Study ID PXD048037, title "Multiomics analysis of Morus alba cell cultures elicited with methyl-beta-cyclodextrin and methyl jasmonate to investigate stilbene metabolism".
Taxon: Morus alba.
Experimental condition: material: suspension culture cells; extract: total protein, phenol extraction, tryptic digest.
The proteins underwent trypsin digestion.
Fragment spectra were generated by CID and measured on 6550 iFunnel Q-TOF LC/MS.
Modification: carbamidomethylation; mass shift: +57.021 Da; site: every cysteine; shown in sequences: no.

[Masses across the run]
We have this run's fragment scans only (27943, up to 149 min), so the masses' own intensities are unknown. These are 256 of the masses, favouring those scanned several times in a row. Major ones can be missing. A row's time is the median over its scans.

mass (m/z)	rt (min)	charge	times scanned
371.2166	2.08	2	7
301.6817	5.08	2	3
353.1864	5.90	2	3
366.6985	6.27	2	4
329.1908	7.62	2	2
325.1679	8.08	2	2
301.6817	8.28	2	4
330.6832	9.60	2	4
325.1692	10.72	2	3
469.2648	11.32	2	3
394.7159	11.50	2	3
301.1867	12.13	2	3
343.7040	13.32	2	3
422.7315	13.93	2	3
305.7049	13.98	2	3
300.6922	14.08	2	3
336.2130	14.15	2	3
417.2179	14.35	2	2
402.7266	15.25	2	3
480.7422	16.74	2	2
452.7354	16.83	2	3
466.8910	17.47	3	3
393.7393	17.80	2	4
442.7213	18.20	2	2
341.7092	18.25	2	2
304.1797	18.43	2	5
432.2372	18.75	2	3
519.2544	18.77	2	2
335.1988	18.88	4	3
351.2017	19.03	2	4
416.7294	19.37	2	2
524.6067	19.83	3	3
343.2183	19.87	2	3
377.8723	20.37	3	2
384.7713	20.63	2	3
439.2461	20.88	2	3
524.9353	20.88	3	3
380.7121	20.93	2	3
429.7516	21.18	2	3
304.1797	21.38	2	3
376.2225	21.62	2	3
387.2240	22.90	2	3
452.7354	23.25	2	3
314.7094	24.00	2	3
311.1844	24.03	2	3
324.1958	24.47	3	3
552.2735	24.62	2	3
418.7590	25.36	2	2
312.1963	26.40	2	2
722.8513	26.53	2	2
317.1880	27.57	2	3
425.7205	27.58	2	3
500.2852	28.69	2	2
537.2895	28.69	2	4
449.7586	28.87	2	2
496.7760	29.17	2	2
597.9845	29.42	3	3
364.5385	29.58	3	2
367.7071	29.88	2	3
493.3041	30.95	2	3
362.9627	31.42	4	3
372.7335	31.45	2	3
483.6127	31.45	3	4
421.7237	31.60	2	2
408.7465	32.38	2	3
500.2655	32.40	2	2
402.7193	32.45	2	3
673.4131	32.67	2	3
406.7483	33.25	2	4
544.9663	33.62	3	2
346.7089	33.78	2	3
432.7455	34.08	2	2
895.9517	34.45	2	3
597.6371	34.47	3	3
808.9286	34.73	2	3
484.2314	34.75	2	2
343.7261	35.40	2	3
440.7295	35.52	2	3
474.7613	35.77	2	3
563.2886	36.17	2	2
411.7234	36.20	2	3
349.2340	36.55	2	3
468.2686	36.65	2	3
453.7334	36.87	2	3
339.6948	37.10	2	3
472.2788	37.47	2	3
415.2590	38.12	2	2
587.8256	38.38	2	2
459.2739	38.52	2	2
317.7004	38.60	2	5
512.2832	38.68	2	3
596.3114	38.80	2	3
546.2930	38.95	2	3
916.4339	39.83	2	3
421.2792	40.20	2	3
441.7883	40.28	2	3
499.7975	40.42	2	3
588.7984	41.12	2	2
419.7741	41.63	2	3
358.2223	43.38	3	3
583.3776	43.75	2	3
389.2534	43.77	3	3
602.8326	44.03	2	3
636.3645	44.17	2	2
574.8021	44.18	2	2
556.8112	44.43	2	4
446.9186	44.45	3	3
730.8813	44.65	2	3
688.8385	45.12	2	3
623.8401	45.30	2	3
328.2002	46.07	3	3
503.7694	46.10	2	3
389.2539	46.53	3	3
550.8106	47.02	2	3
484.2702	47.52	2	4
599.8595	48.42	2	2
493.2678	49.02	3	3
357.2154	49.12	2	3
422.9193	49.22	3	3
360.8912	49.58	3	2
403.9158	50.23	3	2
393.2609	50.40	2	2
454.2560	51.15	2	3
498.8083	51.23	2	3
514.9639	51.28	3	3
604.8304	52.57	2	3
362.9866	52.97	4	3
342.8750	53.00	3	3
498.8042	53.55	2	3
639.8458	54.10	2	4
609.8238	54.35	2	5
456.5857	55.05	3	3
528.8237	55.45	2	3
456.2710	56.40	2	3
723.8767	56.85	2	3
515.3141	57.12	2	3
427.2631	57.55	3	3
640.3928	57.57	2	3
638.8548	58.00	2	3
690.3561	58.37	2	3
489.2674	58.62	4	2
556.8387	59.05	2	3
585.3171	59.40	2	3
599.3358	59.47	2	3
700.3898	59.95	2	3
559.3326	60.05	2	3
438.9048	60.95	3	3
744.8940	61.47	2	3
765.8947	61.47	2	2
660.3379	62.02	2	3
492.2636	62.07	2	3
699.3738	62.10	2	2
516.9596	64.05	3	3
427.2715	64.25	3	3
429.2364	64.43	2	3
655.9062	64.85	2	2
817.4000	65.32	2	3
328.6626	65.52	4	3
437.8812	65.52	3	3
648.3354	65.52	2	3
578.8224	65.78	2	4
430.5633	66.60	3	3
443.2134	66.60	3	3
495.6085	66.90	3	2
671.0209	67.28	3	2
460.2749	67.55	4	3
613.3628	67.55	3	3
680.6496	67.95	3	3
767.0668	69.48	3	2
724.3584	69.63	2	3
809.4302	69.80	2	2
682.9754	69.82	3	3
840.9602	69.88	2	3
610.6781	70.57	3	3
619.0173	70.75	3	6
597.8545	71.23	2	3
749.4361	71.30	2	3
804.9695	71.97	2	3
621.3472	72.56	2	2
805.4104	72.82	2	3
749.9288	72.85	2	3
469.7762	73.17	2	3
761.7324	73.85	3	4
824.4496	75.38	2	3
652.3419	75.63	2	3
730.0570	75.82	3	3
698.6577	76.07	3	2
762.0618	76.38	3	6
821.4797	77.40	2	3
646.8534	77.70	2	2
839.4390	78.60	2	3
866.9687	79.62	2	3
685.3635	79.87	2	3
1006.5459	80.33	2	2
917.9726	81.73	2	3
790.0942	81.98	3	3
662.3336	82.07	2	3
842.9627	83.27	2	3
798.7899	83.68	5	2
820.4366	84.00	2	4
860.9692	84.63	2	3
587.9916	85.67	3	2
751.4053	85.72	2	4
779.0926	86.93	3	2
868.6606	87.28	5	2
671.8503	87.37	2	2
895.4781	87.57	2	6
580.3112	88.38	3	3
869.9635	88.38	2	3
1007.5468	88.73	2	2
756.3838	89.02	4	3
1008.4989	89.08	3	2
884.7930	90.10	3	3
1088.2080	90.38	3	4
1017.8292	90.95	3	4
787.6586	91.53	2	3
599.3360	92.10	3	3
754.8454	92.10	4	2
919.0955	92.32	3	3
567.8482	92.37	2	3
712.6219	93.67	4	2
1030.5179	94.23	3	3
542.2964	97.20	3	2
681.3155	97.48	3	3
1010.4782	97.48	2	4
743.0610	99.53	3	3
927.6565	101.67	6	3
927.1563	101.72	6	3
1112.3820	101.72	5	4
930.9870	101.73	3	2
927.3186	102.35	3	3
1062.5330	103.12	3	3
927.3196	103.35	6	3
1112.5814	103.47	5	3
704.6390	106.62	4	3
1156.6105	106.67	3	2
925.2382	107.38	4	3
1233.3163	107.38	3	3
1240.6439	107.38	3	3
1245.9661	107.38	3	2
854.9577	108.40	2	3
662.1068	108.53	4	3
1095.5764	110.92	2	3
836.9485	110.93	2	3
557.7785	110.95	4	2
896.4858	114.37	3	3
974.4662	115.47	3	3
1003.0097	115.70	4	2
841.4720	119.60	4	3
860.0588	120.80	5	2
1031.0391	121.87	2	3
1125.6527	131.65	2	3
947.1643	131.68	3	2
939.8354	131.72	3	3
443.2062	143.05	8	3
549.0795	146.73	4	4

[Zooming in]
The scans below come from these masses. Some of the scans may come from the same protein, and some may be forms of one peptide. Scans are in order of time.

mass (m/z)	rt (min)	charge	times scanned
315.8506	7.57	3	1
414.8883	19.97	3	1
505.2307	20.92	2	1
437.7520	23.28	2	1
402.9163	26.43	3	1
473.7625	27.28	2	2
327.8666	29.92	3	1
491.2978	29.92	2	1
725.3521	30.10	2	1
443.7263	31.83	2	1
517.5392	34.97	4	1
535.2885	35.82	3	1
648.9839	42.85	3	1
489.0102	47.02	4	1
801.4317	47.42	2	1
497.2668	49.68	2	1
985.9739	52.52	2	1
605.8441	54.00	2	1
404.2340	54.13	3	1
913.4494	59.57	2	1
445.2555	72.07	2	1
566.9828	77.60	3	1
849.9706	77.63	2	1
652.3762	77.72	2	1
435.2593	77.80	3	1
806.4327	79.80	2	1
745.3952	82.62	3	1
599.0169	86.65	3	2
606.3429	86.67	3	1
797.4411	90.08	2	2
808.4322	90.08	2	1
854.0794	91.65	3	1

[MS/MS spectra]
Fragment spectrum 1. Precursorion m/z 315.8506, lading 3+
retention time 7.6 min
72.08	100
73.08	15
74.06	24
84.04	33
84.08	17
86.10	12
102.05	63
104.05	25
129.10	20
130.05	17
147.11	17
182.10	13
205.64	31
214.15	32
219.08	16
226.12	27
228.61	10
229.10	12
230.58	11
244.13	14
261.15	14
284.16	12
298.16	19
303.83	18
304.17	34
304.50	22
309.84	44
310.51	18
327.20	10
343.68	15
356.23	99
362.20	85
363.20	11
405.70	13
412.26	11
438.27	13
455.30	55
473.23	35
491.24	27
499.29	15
Proposed peptide: KLNVETNK
Probability correct: 99%
Could also be: none
From: Clathrin light chain (L484_012108, W9RNL7, Morus notabilis)
Identified fragments: 147.11 y1+ +K, 74.06 y1++, 261.15 y2+ +N, 362.20 y3+ +T, 491.24 y4+ +E, 356.23 b3+ +KLN, 455.30 b4+ +V, 129.10 y1-H2O+, 244.13 y2-NH3+, 473.23 y4-H2O+, 343.68 y6-H2O++, 438.27 b4-NH3+, 284.16 b5-NH3++, 309.84 precursor-H2O+++, 327.20 internal LNV, 72.08 Imm-V, 84.04 Imm-E-H2O, 84.08 Imm-K-NH3, 86.10 Imm-L/I, 102.05 Imm-E, 73.08 Imm-V 13C

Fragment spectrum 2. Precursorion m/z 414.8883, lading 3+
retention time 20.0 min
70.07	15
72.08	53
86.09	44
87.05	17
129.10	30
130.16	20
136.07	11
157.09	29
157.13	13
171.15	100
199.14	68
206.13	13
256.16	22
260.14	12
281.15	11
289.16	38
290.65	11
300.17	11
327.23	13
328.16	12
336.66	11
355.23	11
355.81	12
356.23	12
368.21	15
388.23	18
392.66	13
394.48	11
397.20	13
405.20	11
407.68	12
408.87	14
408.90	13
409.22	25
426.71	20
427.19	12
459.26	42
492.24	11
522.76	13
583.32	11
Proposed peptide: VVGVGGGGSNAVNR
Probability correct: 90%
Could also be: none
From: Cell division protein FtsZ-1-like protein (L484_014029, W9RBJ2, Morus notabilis)
Identified fragments: 289.16 y2+ +NR, 388.23 y3+ +V, 459.26 y4+ +A, 522.76 y12++, 199.14 b2+ +VV, 256.16 b3+ +G, 171.15 a2+, 129.10 internal VG-CO, 157.09 internal VG, 72.08 Imm-V

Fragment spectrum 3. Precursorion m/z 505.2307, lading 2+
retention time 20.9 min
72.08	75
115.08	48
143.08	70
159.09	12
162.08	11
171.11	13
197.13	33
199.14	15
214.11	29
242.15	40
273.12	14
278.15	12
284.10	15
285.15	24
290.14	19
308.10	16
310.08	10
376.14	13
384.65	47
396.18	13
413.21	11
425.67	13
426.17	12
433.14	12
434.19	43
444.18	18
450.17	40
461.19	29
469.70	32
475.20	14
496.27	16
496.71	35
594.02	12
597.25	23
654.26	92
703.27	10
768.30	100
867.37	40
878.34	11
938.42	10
Proposed peptide: AAVNGFCDR
Probability correct: 99%
Could also be: none
From: ATP synthase subunit alpha (atp1, A0A411GRW3, Morus notabilis)
Identified fragments: 290.14 y2+ +DR, 450.17 y3+ +C, 597.25 y4+ +F, 654.26 y5+ +G, 768.30 y6+ +N, 384.65 y6++, 867.37 y7+ +V, 434.19 y7++, 938.42 y8+ +A, 469.70 y8++, 143.08 b2+ +AA, 242.15 b3+ +V, 413.21 b5+ +NG, 273.12 y2-NH3+, 433.14 y3-NH3+, 376.14 y6-NH3++, 425.67 y7-NH3++, 461.19 y8-NH3++, 396.18 b5-NH3+, 703.27 b7-NH3+, 115.08 a2+, 496.71 precursor-NH3++, 171.11 internal AV, 214.11 internal VN, 285.15 internal AVN, 72.08 Imm-V

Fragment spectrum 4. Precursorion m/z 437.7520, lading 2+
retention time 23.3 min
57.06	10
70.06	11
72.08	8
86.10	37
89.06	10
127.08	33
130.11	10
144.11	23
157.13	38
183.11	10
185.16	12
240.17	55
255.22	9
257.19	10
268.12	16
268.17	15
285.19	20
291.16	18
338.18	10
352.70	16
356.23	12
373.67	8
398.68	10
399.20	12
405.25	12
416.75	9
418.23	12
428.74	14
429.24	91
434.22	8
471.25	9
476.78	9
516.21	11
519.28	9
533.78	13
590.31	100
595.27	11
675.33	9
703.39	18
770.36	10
Proposed peptide: K[Carbamyl]LADLSGK
Probability correct: 90%
Could also be: none
From: Phosphoglycerate kinase (L484_003011, W9R524, Morus notabilis)
Identified fragments: 291.16 y3+ +SGK, 519.28 y5+ +DL, 590.31 y6+ +A, 703.39 y7+ +L, 285.19 b2+ +K[Carbamyl]L, 356.23 b3+ +A, 471.25 b4+ +D, 268.17 b2-NH3+, 144.11 a1+, 257.19 a2+, 428.74 precursor-H2O++, 429.24 precursor-NH3++, 86.10 Imm-L/I

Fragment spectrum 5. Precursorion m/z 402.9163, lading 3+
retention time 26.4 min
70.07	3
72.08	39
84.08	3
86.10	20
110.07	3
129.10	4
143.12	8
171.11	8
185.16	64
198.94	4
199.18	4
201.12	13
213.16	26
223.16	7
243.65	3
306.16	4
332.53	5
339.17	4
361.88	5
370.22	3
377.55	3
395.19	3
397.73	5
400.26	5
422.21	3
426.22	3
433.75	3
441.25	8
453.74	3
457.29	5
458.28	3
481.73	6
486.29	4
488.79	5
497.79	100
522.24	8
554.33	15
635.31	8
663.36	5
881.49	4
Proposed peptide: VILSSHLGRPK
Probability correct: 99%
Could also be: none
From: Phosphoglycerate kinase (L484_003011, W9R524, Morus notabilis)
Identified fragments: 400.26 y3+ +RPK, 457.29 y4+ +G, 397.73 y7++ +SHL, 881.49 y8+ +S, 441.25 y8++, 497.79 y9++ +L, 554.33 y10++ +I, 213.16 b2+ +VI, 129.10 y1-H2O+, 488.79 y9-H2O++, 185.16 a2+, 201.12 internal LS, 70.07 Imm-P, 72.08 Imm-V, 84.08 Imm-K-NH3, 86.10 Imm-L/I, 110.07 Imm-H

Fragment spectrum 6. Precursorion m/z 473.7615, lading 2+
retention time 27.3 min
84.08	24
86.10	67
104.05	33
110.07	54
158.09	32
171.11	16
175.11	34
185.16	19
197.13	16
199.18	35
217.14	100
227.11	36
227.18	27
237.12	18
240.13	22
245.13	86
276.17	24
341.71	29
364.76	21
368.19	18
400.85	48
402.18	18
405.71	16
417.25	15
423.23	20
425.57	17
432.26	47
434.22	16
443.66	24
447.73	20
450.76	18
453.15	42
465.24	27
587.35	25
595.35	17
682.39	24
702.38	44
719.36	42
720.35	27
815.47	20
Proposed peptide: MLDAVK[Carbamyl]AR
Probability correct: 40%
Could also be: TYHLGISR, probability 20%
More than one peptide fits the precursor and some of the fragments.
From: WPP domain-containing protein (L484_006808, W9S572, Morus notabilis), if the peptide is right
Identified fragments for the first candidate: 587.35 y5+, 702.38 y6+ +D, 815.47 y7+ +L, 245.13 b2+ +ML, 217.14 a2+, 465.24 precursor-NH3++, 86.10 Imm-L/I, 104.05 Imm-M

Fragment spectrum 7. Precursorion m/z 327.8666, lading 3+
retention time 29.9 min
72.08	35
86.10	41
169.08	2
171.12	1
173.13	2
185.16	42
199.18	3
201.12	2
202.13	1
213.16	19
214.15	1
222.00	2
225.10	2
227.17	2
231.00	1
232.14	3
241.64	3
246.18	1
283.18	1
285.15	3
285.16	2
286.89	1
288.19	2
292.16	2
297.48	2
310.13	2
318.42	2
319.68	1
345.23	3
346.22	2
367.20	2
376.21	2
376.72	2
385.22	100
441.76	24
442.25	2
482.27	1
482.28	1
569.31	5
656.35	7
Relative to scan 5, the neutral mass is about 225.15 Da lighter. Recurring here: scan 5's b2+. Shifted by that mass, divided by the ion's charge: scan 5's y4+ to 232.14 (y2+ here), y7++ to 285.16 (y5++ here), y8+ to 656.35 (y6+ here), y9++ to 385.22 (y7++ here), y10++ to 441.76 (y8++ here).
Proposed peptide: VILSSHLGR
Probability correct: 99%
Could also be: none
From: Phosphoglycerate kinase (L484_003011, W9R524, Morus notabilis)
Identified fragments: 232.14 y2+ +GR, 345.23 y3+ +L, 482.28 y4+ +H, 241.64 y4++, 569.31 y5+ +S, 285.16 y5++, 656.35 y6+ +S, 385.22 y7++ +L, 441.76 y8++ +I, 213.16 b2+ +VI, 185.16 a2+, 225.10 internal SH, 227.17 internal IL, 72.08 Imm-V, 86.10 Imm-L/I

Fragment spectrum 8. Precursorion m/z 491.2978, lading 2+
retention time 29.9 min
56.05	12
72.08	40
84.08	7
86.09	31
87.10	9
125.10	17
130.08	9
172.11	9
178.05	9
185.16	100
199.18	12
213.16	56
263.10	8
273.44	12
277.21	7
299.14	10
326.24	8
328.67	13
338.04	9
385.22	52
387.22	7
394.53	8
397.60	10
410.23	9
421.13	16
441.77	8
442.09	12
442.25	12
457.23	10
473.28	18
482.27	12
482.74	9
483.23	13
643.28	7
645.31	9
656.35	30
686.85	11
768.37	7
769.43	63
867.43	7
Same neutral mass as scan 7, at another charge and at about the same time. The peaks in common include scan 7's b2+, y6+ and y7++.
Proposed peptide: VILSSHLGR
Probability correct: 95%
Could also be: none
From: Phosphoglycerate kinase (L484_003011, W9R524, Morus notabilis)
Identified fragments: 656.35 y6+, 328.67 y6++, 769.43 y7+ +L, 385.22 y7++, 213.16 b2+ +VI, 326.24 b3+ +L, 185.16 a2+, 72.08 Imm-V, 86.09 Imm-L/I

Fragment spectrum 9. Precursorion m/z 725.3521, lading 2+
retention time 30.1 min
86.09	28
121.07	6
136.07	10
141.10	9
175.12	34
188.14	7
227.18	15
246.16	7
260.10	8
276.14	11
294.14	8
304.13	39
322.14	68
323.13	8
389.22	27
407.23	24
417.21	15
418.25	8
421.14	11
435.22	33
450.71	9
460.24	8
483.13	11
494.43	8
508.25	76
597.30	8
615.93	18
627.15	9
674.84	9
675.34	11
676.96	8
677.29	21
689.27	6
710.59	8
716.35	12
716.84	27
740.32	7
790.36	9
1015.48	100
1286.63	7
Proposed peptide: YGTLPQDEASAAAR
Probability correct: 99%
Could also be: none
From: WPP domain-containing protein (L484_006808, W9S572, Morus notabilis)
Identified fragments: 175.12 y1+ +R, 246.16 y2+ +A, 675.34 y7+, 790.36 y8+ +D, 1015.48 y10+ +PQ, 508.25 y10++, 1286.63 y13+ +GTL, 322.14 b3+ +YGT, 435.22 b4+ +L, 450.71 y9-H2O++, 304.13 b3-H2O+, 417.21 b4-H2O+, 294.14 a3+, 407.23 a4+, 716.35 precursor-H2O++, 716.84 precursor-NH3++, 86.09 Imm-L/I, 136.07 Imm-Y

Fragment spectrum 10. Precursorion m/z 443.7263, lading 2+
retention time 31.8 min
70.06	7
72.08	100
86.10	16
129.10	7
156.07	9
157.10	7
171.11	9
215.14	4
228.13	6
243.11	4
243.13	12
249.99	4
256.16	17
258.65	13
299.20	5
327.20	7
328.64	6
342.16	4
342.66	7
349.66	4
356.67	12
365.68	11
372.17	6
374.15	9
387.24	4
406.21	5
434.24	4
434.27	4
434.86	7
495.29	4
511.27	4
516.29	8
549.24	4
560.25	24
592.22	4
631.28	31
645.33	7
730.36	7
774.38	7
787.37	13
Proposed peptide: VGVASVMSH
Probability correct: 99%
Could also be: none
From: Phosphoglycerate kinase (L484_003011, W9R524, Morus notabilis)
Identified fragments: 156.07 y1+ +H, 243.11 y2+ +S, 374.15 y3+ +M, 560.25 y5+ +SV, 631.28 y6+ +A, 730.36 y7+ +V, 365.68 y7++, 787.37 y8+ +G, 157.10 b2+ +VG, 256.16 b3+ +V, 356.67 y7-H2O++, 495.29 b6-H2O+, 129.10 a2+, 171.11 internal VA, 72.08 Imm-V

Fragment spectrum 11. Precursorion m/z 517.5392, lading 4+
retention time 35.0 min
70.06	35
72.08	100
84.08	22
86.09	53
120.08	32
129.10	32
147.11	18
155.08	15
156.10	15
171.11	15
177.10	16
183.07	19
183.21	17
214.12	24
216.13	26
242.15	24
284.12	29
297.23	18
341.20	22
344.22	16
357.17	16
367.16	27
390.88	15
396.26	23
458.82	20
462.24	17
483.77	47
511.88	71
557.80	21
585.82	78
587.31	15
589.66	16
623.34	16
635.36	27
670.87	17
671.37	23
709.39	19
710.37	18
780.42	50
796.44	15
Proposed peptide: EATTKPVAVGFGISKPEHAK
Probability correct: 90%
Could also be: none
From: Indole-3-glycerol phosphate lyase (L484_012558, W9QCL1, Morus notabilis)
Identified fragments: 709.39 y6+, 796.44 y7+ +S, 483.77 y9++ +GI, 585.82 y11++ +GF, 390.88 y11+++, 635.36 y12++ +V, 670.87 y13++ +A, 129.10 y1-H2O+, 183.07 b2-H2O+, 284.12 b3-H2O+, 710.37 b7-NH3+, 780.42 b8-H2O+, 171.11 internal VA, 396.26 internal KPVA, 70.06 Imm-P, 72.08 Imm-V, 86.09 Imm-L/I, 120.08 Imm-F, 671.37 y13++ 13C

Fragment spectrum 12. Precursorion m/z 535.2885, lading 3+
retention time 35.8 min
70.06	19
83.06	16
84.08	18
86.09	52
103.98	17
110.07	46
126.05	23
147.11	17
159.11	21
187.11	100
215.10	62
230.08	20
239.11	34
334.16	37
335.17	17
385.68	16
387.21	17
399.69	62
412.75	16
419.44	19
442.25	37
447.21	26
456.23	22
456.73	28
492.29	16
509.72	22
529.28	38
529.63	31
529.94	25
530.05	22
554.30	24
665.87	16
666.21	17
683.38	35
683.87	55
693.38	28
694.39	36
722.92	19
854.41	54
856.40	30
Proposed peptide: HTPPPHMIPSPPAPK
Probability correct: 85%
Could also be: none
From: Clathrin light chain (L484_012108, W9RNL7, Morus notabilis)
Identified fragments: 147.11 y1+ +K, 693.38 y7+, 683.38 y13++, 239.11 b2+ +HT, 334.16 b6++, 399.69 b7++ +M, 456.23 b8++ +I, 447.21 b8-H2O++, 529.28 precursor-H2O+++, 70.06 Imm-P, 86.09 Imm-L/I, 110.07 Imm-H

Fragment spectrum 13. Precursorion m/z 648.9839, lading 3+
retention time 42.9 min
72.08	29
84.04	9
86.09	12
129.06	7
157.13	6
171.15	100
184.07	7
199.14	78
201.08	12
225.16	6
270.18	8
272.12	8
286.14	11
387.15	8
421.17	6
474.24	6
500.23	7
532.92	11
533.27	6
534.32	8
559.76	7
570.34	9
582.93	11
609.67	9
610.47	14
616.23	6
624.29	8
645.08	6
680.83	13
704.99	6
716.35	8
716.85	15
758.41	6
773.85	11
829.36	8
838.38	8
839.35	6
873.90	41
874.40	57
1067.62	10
Proposed peptide: VVAEDAIEVDDQHSYVR
Probability correct: 90%
Could also be: none
From: Uncharacterized protein (L484_007874, W9R1Z0, Morus notabilis)
Identified fragments: 559.76 y9++, 624.29 y10++ +E, 680.83 y11++ +I, 716.35 y12++ +A, 773.85 y13++ +D, 838.38 y14++ +E, 873.90 y15++ +A, 199.14 b2+ +VV, 270.18 b3+ +A, 829.36 y14-H2O++, 171.15 a2+, 201.08 internal AE, 387.15 internal AEDA, 72.08 Imm-V, 84.04 Imm-E-H2O, 86.09 Imm-L/I, 874.40 y15++ 13C

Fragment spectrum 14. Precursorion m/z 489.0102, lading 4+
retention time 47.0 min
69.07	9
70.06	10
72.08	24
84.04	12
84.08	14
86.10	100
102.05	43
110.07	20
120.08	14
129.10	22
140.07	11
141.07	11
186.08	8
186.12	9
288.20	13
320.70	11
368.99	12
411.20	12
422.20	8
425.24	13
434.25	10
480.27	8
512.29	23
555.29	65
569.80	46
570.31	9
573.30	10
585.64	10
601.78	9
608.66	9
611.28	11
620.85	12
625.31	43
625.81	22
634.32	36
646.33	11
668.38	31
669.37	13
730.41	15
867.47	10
Proposed peptide: EAKPFIEDGVHSQNLIR
Probability correct: 99%
Could also be: none
From: T-complex protein 1 subunit eta (L484_018697, W9S7B2, Morus notabilis)
Identified fragments: 288.20 y2+ +IR, 730.41 y6+, 867.47 y7+ +H, 434.25 y7++, 512.29 y9++ +GV, 569.80 y10++ +D, 634.32 y11++ +E, 608.66 y16+++, 573.30 b5+, 425.24 y7-H2O++, 625.31 y11-H2O++, 625.81 y11-NH3++, 555.29 b5-H2O+, 668.38 b6-H2O+, 669.37 b6-NH3+, 102.05 a1+, 70.06 Imm-P, 72.08 Imm-V, 84.04 Imm-E-H2O, 84.08 Imm-K-NH3, 86.10 Imm-L/I, 110.07 Imm-H, 120.08 Imm-F

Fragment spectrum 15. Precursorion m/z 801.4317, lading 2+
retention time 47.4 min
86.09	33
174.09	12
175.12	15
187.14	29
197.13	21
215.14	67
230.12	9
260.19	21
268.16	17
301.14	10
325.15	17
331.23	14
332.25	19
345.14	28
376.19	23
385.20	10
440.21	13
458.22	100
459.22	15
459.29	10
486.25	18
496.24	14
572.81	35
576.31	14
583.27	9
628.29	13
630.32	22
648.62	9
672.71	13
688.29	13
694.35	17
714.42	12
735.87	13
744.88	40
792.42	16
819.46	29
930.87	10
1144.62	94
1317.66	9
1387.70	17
Proposed peptide: ITAGDPDLSTTAQALK
Probability correct: 90%
Could also be: none
From: Indole-3-glycerol phosphate lyase (L484_012558, W9QCL1, Morus notabilis)
Identified fragments: 260.19 y2+ +LK, 331.23 y3+ +A, 459.29 y4+ +Q, 819.46 y8+, 1144.62 y11+ +PDL, 572.81 y11++, 630.32 y12++ +D, 1387.70 y14+ +AG, 694.35 y14++, 744.88 y15++ +T, 215.14 b2+ +IT, 458.22 b5+ +AGD, 714.42 y7-H2O+, 735.87 y15-H2O++, 197.13 b2-H2O+, 268.16 b3-H2O+, 440.21 b5-H2O+, 187.14 a2+, 792.42 precursor-H2O++, 345.14 internal TAGD, 86.09 Imm-L/I

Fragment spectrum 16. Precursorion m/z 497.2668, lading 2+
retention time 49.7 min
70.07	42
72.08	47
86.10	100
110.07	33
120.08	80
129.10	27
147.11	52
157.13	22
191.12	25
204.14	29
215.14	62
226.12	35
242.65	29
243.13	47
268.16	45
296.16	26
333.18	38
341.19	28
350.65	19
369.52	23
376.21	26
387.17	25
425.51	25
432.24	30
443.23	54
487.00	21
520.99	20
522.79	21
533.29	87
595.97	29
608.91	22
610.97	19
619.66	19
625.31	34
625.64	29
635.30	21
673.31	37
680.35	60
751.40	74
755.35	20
Proposed peptide: ELAFSIEGK
Probability correct: 99%
Could also be: none
From: T-complex protein 1 subunit eta (L484_018697, W9S7B2, Morus notabilis)
Identified fragments: 147.11 y1+ +K, 204.14 y2+ +G, 333.18 y3+ +E, 533.29 y5+ +SI, 680.35 y6+ +F, 751.40 y7+ +A, 376.21 y7++, 243.13 b2+ +EL, 129.10 y1-H2O+, 296.16 b3-H2O+, 443.23 b4-H2O+, 215.14 a2+, 86.10 Imm-L/I, 120.08 Imm-F

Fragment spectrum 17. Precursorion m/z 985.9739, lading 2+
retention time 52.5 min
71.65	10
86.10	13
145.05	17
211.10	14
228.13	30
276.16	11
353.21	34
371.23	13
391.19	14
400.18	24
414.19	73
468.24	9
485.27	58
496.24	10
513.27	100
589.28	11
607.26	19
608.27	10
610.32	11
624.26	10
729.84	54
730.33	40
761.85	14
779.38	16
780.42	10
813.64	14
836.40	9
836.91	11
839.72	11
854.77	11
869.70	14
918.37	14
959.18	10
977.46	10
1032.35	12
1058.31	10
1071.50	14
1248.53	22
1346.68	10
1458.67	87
Proposed peptide: ADLNVPLGDNQNITDDTR
Probability correct: 99%
Could also be: none
From: Phosphoglycerate kinase (L484_003011, W9R524, Morus notabilis)
Identified fragments: 276.16 y2+ +TR, 391.19 y3+ +D, 607.26 y5+ +TD, 1248.53 y11+, 1458.67 y13+ +PL, 729.84 y13++, 779.38 y14++ +V, 836.40 y15++ +N, 414.19 b4+, 513.27 b5+ +V, 610.32 b6+ +P, 780.42 b8+ +LG, 496.24 b5-NH3+, 1346.68 b13-H2O+, 485.27 a5+, 977.46 precursor-NH3++, 228.13 internal LN, 400.18 internal LGDN, 86.10 Imm-L/I, 836.91 y15++ 13C

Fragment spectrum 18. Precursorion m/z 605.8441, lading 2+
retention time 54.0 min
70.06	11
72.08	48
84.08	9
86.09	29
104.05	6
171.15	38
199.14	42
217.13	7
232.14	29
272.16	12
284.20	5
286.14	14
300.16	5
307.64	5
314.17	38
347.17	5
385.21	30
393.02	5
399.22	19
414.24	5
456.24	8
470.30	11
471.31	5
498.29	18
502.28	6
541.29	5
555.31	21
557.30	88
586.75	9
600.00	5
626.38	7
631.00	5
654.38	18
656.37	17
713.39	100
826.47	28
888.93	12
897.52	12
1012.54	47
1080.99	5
Proposed peptide: VVDALGVPIDGR
Probability correct: 99%
Could also be: none
From: ATP synthase subunit alpha (atp1, A0A411GRW3, Morus notabilis)
Identified fragments: 232.14 y2+ +GR, 347.17 y3+ +D, 557.30 y5+ +PI, 656.37 y6+ +V, 713.39 y7+ +G, 826.47 y8+ +L, 897.52 y9+ +A, 1012.54 y10+ +D, 199.14 b2+ +VV, 314.17 b3+ +D, 385.21 b4+ +A, 498.29 b5+ +L, 555.31 b6+ +G, 654.38 b7+ +V, 171.15 a2+, 470.30 a5+, 626.38 a7+, 286.14 internal VDA, 399.22 internal VDAL, 70.06 Imm-P, 72.08 Imm-V, 86.09 Imm-L/I

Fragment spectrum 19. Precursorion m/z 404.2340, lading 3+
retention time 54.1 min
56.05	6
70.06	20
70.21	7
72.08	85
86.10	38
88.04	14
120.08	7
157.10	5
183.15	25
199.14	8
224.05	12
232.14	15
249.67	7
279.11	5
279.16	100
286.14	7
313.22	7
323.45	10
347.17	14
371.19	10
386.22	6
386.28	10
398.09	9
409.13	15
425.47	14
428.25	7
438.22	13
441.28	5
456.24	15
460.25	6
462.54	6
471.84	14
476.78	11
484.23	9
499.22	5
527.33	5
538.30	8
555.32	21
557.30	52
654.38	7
Same neutral mass as scan 18, at another charge and at about the same time. The peaks in common include scan 18's b2+, b6+, b7+, y2+, y3+ and y5+.
Proposed peptide: VVDALGVPIDGR
Probability correct: 99%
Could also be: none
From: ATP synthase subunit alpha (atp1, A0A411GRW3, Morus notabilis)
Identified fragments: 232.14 y2+ +GR, 347.17 y3+ +D, 460.25 y4+ +I, 557.30 y5+ +P, 279.16 y5++, 199.14 b2+ +VV, 555.32 b6+, 654.38 b7+ +V, 157.10 internal GV, 286.14 internal VDA, 70.06 Imm-P, 72.08 Imm-V, 86.10 Imm-L/I, 88.04 Imm-D

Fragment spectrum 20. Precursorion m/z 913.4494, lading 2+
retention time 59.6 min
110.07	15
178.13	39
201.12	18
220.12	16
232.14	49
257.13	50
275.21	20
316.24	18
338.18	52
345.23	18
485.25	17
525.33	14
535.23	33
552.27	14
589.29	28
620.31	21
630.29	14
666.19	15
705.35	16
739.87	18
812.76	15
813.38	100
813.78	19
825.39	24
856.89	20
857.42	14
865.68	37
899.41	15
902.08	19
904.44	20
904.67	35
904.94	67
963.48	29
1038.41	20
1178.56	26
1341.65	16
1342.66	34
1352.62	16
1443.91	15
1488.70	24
Proposed peptide: ISHFYTNFQVDEIGR
Probability correct: 99%
Could also be: none
From: ATP synthase subunit alpha (atp1, A0A411GRW3, Morus notabilis)
Identified fragments: 232.14 y2+ +GR, 345.23 y3+ +I, 589.29 y5+ +DE, 963.48 y8+ +FQV, 1178.56 y10+ +TN, 1341.65 y11+ +Y, 1488.70 y12+ +F, 813.38 y13++ +H, 856.89 y14++ +S, 338.18 b3+ +ISH, 485.25 b4+ +F, 1352.62 b11+, 630.29 b5-H2O+, 904.44 precursor-H2O++, 904.94 precursor-NH3++, 535.23 internal SHFY, 110.07 Imm-H

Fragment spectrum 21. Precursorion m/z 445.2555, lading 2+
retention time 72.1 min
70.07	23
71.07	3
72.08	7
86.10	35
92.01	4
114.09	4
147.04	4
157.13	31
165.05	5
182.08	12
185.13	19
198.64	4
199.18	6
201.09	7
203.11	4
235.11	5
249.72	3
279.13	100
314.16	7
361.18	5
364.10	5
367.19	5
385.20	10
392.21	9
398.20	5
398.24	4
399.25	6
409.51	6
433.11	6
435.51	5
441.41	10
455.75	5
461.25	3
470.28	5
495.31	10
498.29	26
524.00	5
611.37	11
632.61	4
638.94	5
Proposed peptide: AIAELIPY
Probability correct: 98%
Could also be: none
From: Clathrin light chain (L484_012108, W9RNL7, Morus notabilis)
Identified fragments: 182.08 y1+ +Y, 279.13 y2+ +P, 392.21 y3+ +I, 185.13 b2+ +AI, 385.20 b4+ +AE, 498.29 b5+ +L, 611.37 b6+ +I, 367.19 b4-H2O+, 157.13 a2+, 201.09 internal AE, 70.07 Imm-P, 86.10 Imm-L/I

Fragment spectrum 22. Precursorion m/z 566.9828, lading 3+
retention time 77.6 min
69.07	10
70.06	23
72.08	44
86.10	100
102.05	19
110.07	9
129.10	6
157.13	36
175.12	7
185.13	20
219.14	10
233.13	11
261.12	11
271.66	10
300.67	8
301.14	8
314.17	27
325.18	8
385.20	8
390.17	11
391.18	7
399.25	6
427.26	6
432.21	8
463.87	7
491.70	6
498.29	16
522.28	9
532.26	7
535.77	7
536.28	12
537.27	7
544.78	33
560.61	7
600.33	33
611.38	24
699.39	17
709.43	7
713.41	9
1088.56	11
Relative to scan 21, this peptide measures about 809.43 Da heavier. Shared peaks include scan 21's b2+, b4+, b5+ and b6+. Moved by the same mass: scan 21's y2+ to 1088.56 (y9+ here).
Proposed peptide: AIAELIPYEVPNIEK
Probability correct: 90%
Could also be: none
From: Clathrin light chain (L484_012108, W9RNL7, Morus notabilis)
Identified fragments: 600.33 y5+, 300.67 y5++, 699.39 y6+ +V, 1088.56 y9+ +PYE, 544.78 y9++, 185.13 b2+ +AI, 385.20 b4+ +AE, 498.29 b5+ +L, 611.38 b6+ +I, 535.77 y9-H2O++, 536.28 y9-NH3++, 157.13 a2+, 233.13 internal PY-CO, 261.12 internal PY, 314.17 internal IAE, 70.06 Imm-P, 72.08 Imm-V, 86.10 Imm-L/I, 102.05 Imm-E

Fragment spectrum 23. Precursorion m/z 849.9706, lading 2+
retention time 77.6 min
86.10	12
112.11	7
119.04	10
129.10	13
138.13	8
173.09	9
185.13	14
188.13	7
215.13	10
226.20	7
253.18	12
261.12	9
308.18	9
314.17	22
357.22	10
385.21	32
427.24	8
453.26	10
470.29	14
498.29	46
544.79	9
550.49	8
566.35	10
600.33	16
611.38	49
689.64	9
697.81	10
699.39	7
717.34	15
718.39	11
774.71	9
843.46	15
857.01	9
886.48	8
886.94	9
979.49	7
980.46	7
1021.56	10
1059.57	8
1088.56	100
The same neutral mass as scan 22, at another charge and at about the same time. Recurring here: scan 22's b2+, b4+, b5+, b6+, y5+, y6+, y9+ and y9++.
Proposed peptide: AIAELIPYEVPNIEK
Probability correct: 90%
Could also be: none
From: Clathrin light chain (L484_012108, W9RNL7, Morus notabilis)
Identified fragments: 600.33 y5+, 699.39 y6+ +V, 1088.56 y9+ +PYE, 544.79 y9++, 185.13 b2+ +AI, 385.21 b4+ +AE, 498.29 b5+ +L, 611.38 b6+ +I, 129.10 y1-H2O+, 86.10 Imm-L/I

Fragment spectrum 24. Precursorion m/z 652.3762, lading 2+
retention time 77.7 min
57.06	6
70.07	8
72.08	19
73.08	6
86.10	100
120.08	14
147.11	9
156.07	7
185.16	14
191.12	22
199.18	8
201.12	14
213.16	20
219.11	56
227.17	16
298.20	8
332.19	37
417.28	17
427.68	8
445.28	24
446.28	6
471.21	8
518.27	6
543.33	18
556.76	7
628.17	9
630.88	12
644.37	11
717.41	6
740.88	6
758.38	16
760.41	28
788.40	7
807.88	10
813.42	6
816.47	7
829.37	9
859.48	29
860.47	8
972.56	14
Proposed peptide: KISSKDSLLANK
Probability correct: 60%
Could also be: none
From: non-specific serine/threonine protein kinase (L484_011535, W9RD63, Morus notabilis), if the peptide is right
Identified fragments: 147.11 y1+ +K, 332.19 y3+ +AN, 445.28 y4+ +L, 760.41 y7+ +DSL, 859.48 b8+, 972.56 b9+ +L, 86.10 Imm-L/I

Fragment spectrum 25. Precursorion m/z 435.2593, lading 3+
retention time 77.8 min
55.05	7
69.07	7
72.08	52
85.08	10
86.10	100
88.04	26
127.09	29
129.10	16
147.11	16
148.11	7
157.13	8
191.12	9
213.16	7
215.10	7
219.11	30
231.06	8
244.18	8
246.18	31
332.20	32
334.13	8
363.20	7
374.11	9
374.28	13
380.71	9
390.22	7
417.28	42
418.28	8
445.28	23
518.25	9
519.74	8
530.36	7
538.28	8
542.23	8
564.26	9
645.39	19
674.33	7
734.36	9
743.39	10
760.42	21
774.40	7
Proposed peptide: KISSKDSLLANK
Probability correct: 90%
Could also be: none
From: non-specific serine/threonine protein kinase (L484_011535, W9RD63, Morus notabilis)
Identified fragments: 147.11 y1+ +K, 332.20 y3+ +AN, 445.28 y4+ +L, 645.39 y6+ +SL, 760.42 y7+ +D, 380.71 y7++, 743.39 y7-NH3+, 86.10 Imm-L/I, 88.04 Imm-D

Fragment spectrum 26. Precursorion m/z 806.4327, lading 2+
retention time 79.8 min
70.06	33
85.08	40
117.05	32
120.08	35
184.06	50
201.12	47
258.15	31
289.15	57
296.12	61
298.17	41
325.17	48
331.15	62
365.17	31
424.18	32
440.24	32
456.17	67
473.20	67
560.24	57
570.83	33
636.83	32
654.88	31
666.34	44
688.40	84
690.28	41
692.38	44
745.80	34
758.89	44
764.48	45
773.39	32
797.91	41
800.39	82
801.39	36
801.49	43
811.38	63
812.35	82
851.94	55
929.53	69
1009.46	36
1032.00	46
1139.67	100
Proposed peptide: SAAENPLQIGELLTR
Probability correct: 55%
Could also be: none
From: Cell division protein FtsZ-1-like protein (L484_014029, W9RBJ2, Morus notabilis), if the peptide is right
Identified fragments: 688.40 y6+, 801.49 y7+ +I, 929.53 y8+ +Q, 1139.67 y10+ +PL, 473.20 b5+, 811.38 b8+ +PLQ, 456.17 b5-NH3+, 797.91 precursor-NH3++, 70.06 Imm-P

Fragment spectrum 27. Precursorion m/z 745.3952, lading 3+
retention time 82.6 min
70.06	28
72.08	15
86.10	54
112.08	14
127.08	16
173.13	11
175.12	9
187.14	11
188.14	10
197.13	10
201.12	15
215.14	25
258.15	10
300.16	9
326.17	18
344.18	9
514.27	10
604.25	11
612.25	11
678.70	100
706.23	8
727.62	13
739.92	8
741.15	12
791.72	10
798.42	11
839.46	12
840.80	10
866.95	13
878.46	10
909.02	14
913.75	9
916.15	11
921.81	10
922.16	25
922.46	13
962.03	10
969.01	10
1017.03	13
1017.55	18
Proposed peptide: SLPPLFEETPNAVHELTIAR
Probability correct: 40%
Could also be: none
From: 26S proteasome non-ATPase regulatory subunit RPN12A (L484_007834, W9RWK4, Morus notabilis), if the peptide is right
Identified fragments: 175.12 y1+ +R, 839.46 y7+, 969.01 y17++, 1017.55 y18++ +P, 678.70 y18+++, 201.12 b2+ +SL, 173.13 a2+, 326.17 internal ELT-H2O, 344.18 internal ELT, 70.06 Imm-P, 72.08 Imm-V, 86.10 Imm-L/I

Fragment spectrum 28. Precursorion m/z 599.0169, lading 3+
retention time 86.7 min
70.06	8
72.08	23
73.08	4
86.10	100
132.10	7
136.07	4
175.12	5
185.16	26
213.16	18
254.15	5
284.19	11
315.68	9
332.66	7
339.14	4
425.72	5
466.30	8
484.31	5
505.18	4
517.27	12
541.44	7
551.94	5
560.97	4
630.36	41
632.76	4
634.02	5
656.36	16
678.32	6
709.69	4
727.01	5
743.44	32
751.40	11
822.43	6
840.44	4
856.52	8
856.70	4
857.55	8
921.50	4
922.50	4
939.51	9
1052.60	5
Proposed peptide: LVASLPDGSVLLLENVR
Probability correct: 99%
Could also be: none
From: Phosphoglycerate kinase (L484_003011, W9R524, Morus notabilis)
Identified fragments: 175.12 y1+ +R, 517.27 y4+ +ENV, 630.36 y5+ +L, 315.68 y5++, 743.44 y6+ +L, 856.52 y7+ +L, 656.36 y12++, 213.16 b2+ +LV, 284.19 b3+ +A, 484.31 b5+ +SL, 840.44 b9+, 939.51 b10+ +V, 1052.60 b11+ +L, 466.30 b5-H2O+, 822.43 b9-H2O+, 921.50 b10-H2O+, 185.16 a2+, 70.06 Imm-P, 72.08 Imm-V, 86.10 Imm-L/I, 922.50 b10-H2O+ 13C

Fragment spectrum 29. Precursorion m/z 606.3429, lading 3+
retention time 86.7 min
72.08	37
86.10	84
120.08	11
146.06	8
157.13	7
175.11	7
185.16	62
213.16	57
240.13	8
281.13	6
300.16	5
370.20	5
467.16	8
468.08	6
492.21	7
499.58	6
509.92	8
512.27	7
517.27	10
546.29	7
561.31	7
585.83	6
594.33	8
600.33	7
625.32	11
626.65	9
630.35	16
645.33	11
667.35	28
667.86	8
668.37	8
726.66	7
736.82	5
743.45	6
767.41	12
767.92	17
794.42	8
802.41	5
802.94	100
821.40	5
Proposed peptide: LVASLPDGSVLLLENVR with a sodium ion in place of a proton (+21.982 Da) (unlocalised)
Probability correct: 40%
Could also be: none
From: Phosphoglycerate kinase (L484_003011, W9R524, Morus notabilis), if the peptide is right
Identified fragments: 517.27 y4+, 630.35 y5+ +L, 743.45 y6+ +L, 667.35 y12++, 767.41 y14++ +SL, 802.94 y15++ +A, 213.16 b2+ +LV, 794.42 y15-NH3++, 185.16 a2+, 600.33 precursor-H2O+++, 72.08 Imm-V, 86.10 Imm-L/I, 767.92 y14++ 13C

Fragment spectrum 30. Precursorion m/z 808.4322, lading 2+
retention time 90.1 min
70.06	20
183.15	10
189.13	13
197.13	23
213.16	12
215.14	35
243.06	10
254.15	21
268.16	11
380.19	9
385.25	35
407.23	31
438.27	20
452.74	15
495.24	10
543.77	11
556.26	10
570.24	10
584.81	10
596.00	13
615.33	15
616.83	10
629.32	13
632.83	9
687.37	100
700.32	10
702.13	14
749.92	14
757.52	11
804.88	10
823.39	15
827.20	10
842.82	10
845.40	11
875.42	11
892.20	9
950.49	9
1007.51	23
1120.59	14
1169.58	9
Proposed peptide: ELPGVLALDEATPVAV plus a sodium ion in place of a proton (+21.982 Da), site not determined
Probability correct: 40%
Could also be: none
From: Phosphoglycerate kinase (L484_003011, W9R524, Morus notabilis), if the peptide is right
Identified fragments: 189.13 y2+ +AV, 385.25 y4+ +PV, 823.39 y8+, 1007.51 y10+ +AL, 1120.59 y11+ +L, 215.14 a2+, 254.15 internal PGV

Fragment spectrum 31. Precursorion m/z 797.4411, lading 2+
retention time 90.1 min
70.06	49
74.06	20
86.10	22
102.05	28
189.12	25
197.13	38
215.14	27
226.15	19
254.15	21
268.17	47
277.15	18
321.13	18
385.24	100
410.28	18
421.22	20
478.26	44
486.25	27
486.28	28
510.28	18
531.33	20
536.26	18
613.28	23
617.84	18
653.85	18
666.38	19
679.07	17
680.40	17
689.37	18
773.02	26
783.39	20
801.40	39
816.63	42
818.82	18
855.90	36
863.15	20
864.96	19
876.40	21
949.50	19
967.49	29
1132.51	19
Proposed peptide: ELPGVLALDEATPVAV
Probability correct: 90%
Could also be: none
From: Phosphoglycerate kinase (L484_003011, W9R524, Morus notabilis)
Identified fragments: 189.12 y2+ +AV, 385.24 y4+ +PV, 486.28 y5+ +T, 801.40 y8+ +DEA, 680.40 b7+, 783.39 y8-H2O+, 967.49 y10-H2O+, 478.26 b5-H2O+, 102.05 a1+, 215.14 a2+, 197.13 internal PV, 70.06 Imm-P, 86.10 Imm-L/I

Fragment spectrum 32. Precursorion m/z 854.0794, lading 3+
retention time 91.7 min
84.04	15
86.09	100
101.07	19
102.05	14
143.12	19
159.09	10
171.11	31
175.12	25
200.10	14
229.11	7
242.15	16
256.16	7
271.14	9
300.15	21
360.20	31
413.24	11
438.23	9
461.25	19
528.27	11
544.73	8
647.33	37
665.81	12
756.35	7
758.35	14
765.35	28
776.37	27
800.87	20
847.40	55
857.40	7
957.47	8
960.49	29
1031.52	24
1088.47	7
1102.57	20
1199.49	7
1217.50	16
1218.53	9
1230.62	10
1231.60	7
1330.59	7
Proposed peptide: AVELDTESDGAEIQAALAEWTGQR
Probability correct: 99%
Could also be: none
From: Glutaredoxin (L484_020532, W9SBA6, Morus notabilis)
Identified fragments: 175.12 y1+ +R, 360.20 y3+ +GQ, 461.25 y4+ +T, 647.33 y5+ +W, 776.37 y6+ +E, 847.40 y7+ +A, 960.49 y8+ +L, 1031.52 y9+ +A, 1102.57 y10+ +A, 1230.62 y11+ +Q, 171.11 b2+ +AV, 300.15 b3+ +E, 413.24 b4+ +L, 528.27 b5+ +D, 758.35 b7+ +TE, 1088.47 b11+, 1217.50 b12+ +E, 1330.59 b13+ +I, 957.47 y18-H2O++, 1199.49 b12-H2O+, 143.12 a2+, 200.10 internal QA, 242.15 internal IQ, 271.14 internal QAA, 86.09 Imm-L/I, 101.07 Imm-Q, 102.05 Imm-E

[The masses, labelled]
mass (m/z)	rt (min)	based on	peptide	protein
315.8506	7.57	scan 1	KLNVETNK	Clathrin light chain (W9RNL7)
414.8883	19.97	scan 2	VVGVGGGGSNAVNR	Cell division protein FtsZ-1-like protein (W9RBJ2)
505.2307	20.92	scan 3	AAVNGFCDR	atp1
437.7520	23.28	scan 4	K[Carbamyl]LADLSGK	Phosphoglycerate kinase (W9R524)
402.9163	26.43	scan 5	VILSSHLGRPK	Phosphoglycerate kinase (W9R524)
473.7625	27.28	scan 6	MLDAVK[Carbamyl]AR (only a guess)	WPP domain-containing protein (W9S572), if the peptide is right
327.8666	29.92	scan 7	VILSSHLGR	Phosphoglycerate kinase (W9R524)
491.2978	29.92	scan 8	VILSSHLGR	Phosphoglycerate kinase (W9R524)
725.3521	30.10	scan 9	YGTLPQDEASAAAR	WPP domain-containing protein (W9S572)
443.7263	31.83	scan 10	VGVASVMSH	Phosphoglycerate kinase (W9R524)
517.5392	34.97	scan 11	EATTKPVAVGFGISKPEHAK	Indole-3-glycerol phosphate lyase (W9QCL1)
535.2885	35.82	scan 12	HTPPPHMIPSPPAPK	Clathrin light chain (W9RNL7)
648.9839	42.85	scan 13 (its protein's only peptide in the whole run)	VVAEDAIEVDDQHSYVR	Uncharacterized protein (W9R1Z0) (rests on one peptide)
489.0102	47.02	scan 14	EAKPFIEDGVHSQNLIR	T-complex protein 1 subunit eta (W9S7B2)
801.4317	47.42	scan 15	ITAGDPDLSTTAQALK	Indole-3-glycerol phosphate lyase (W9QCL1)
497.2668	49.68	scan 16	ELAFSIEGK	T-complex protein 1 subunit eta (W9S7B2)
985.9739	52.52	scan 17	ADLNVPLGDNQNITDDTR	Phosphoglycerate kinase (W9R524)
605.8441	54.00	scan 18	VVDALGVPIDGR	atp1
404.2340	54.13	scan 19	VVDALGVPIDGR	atp1
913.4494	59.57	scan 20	ISHFYTNFQVDEIGR	atp1
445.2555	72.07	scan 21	AIAELIPY	Clathrin light chain (W9RNL7)
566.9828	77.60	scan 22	AIAELIPYEVPNIEK	Clathrin light chain (W9RNL7)
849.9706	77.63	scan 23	AIAELIPYEVPNIEK	Clathrin light chain (W9RNL7)
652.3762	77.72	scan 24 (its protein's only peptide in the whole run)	KISSKDSLLANK (uncertain)	non-specific serine/threonine protein kinase (W9RD63), if the peptide is right (rests on one peptide)
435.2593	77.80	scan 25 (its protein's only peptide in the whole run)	KISSKDSLLANK	non-specific serine/threonine protein kinase (W9RD63) (rests on one peptide)
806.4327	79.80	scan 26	SAAENPLQIGELLTR (uncertain)	Cell division protein FtsZ-1-like protein (W9RBJ2), if the peptide is right
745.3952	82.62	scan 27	SLPPLFEETPNAVHELTIAR (only a guess)	26S proteasome non-ATPase regulatory subunit RPN12A (W9RWK4), if the peptide is right
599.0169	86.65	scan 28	LVASLPDGSVLLLENVR	Phosphoglycerate kinase (W9R524)
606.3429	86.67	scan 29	LVASLPDGSVLLLENVR with a sodium ion in place of a proton (+21.982 Da); the site is not settled (only a guess)	Phosphoglycerate kinase (W9R524), if the peptide is right
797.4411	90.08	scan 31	ELPGVLALDEATPVAV	Phosphoglycerate kinase (W9R524)
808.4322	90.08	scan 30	ELPGVLALDEATPVAV plus a sodium ion in place of a proton (+21.982 Da), site not determined (only a guess)	Phosphoglycerate kinase (W9R524), if the peptide is right
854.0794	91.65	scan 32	AVELDTESDGAEIQAALAEWTGQR	Glutaredoxin (W9SBA6)

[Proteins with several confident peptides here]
- Scans 1, 12, 21, 22 and 23: 4 peptides of Clathrin light chain (L484_012108, W9RNL7, Morus notabilis). These scans cover residues 167-174, 202-216 and 255-269 of its 322 residues.
- Scans 3, 18, 19 and 20: 3 peptides of ATP synthase subunit alpha (atp1, A0A411GRW3, Morus notabilis). These scans cover residues 18-32, 109-120 and 450-458 of its 509 residues.
- Scans 4, 5, 7, 8, 10, 17, 28 and 31: 7 peptides of Phosphoglycerate kinase (L484_003011, W9R524, Morus notabilis). These scans cover residues 96-113, 131-141, 178-194, 414-421, 439-447 and 463-478 of its 478 residues. Scans 29 and 30 may belong here too.
- Scans 11 and 15: 2 peptides of Indole-3-glycerol phosphate lyase (L484_012558, W9QCL1, Morus notabilis). These scans cover residues 97-112 and 275-294 of its 339 residues.
- Scans 14 and 16: 2 peptides of T-complex protein 1 subunit eta (L484_018697, W9S7B2, Morus notabilis). These scans cover residues 159-175 and 190-198 of its 636 residues.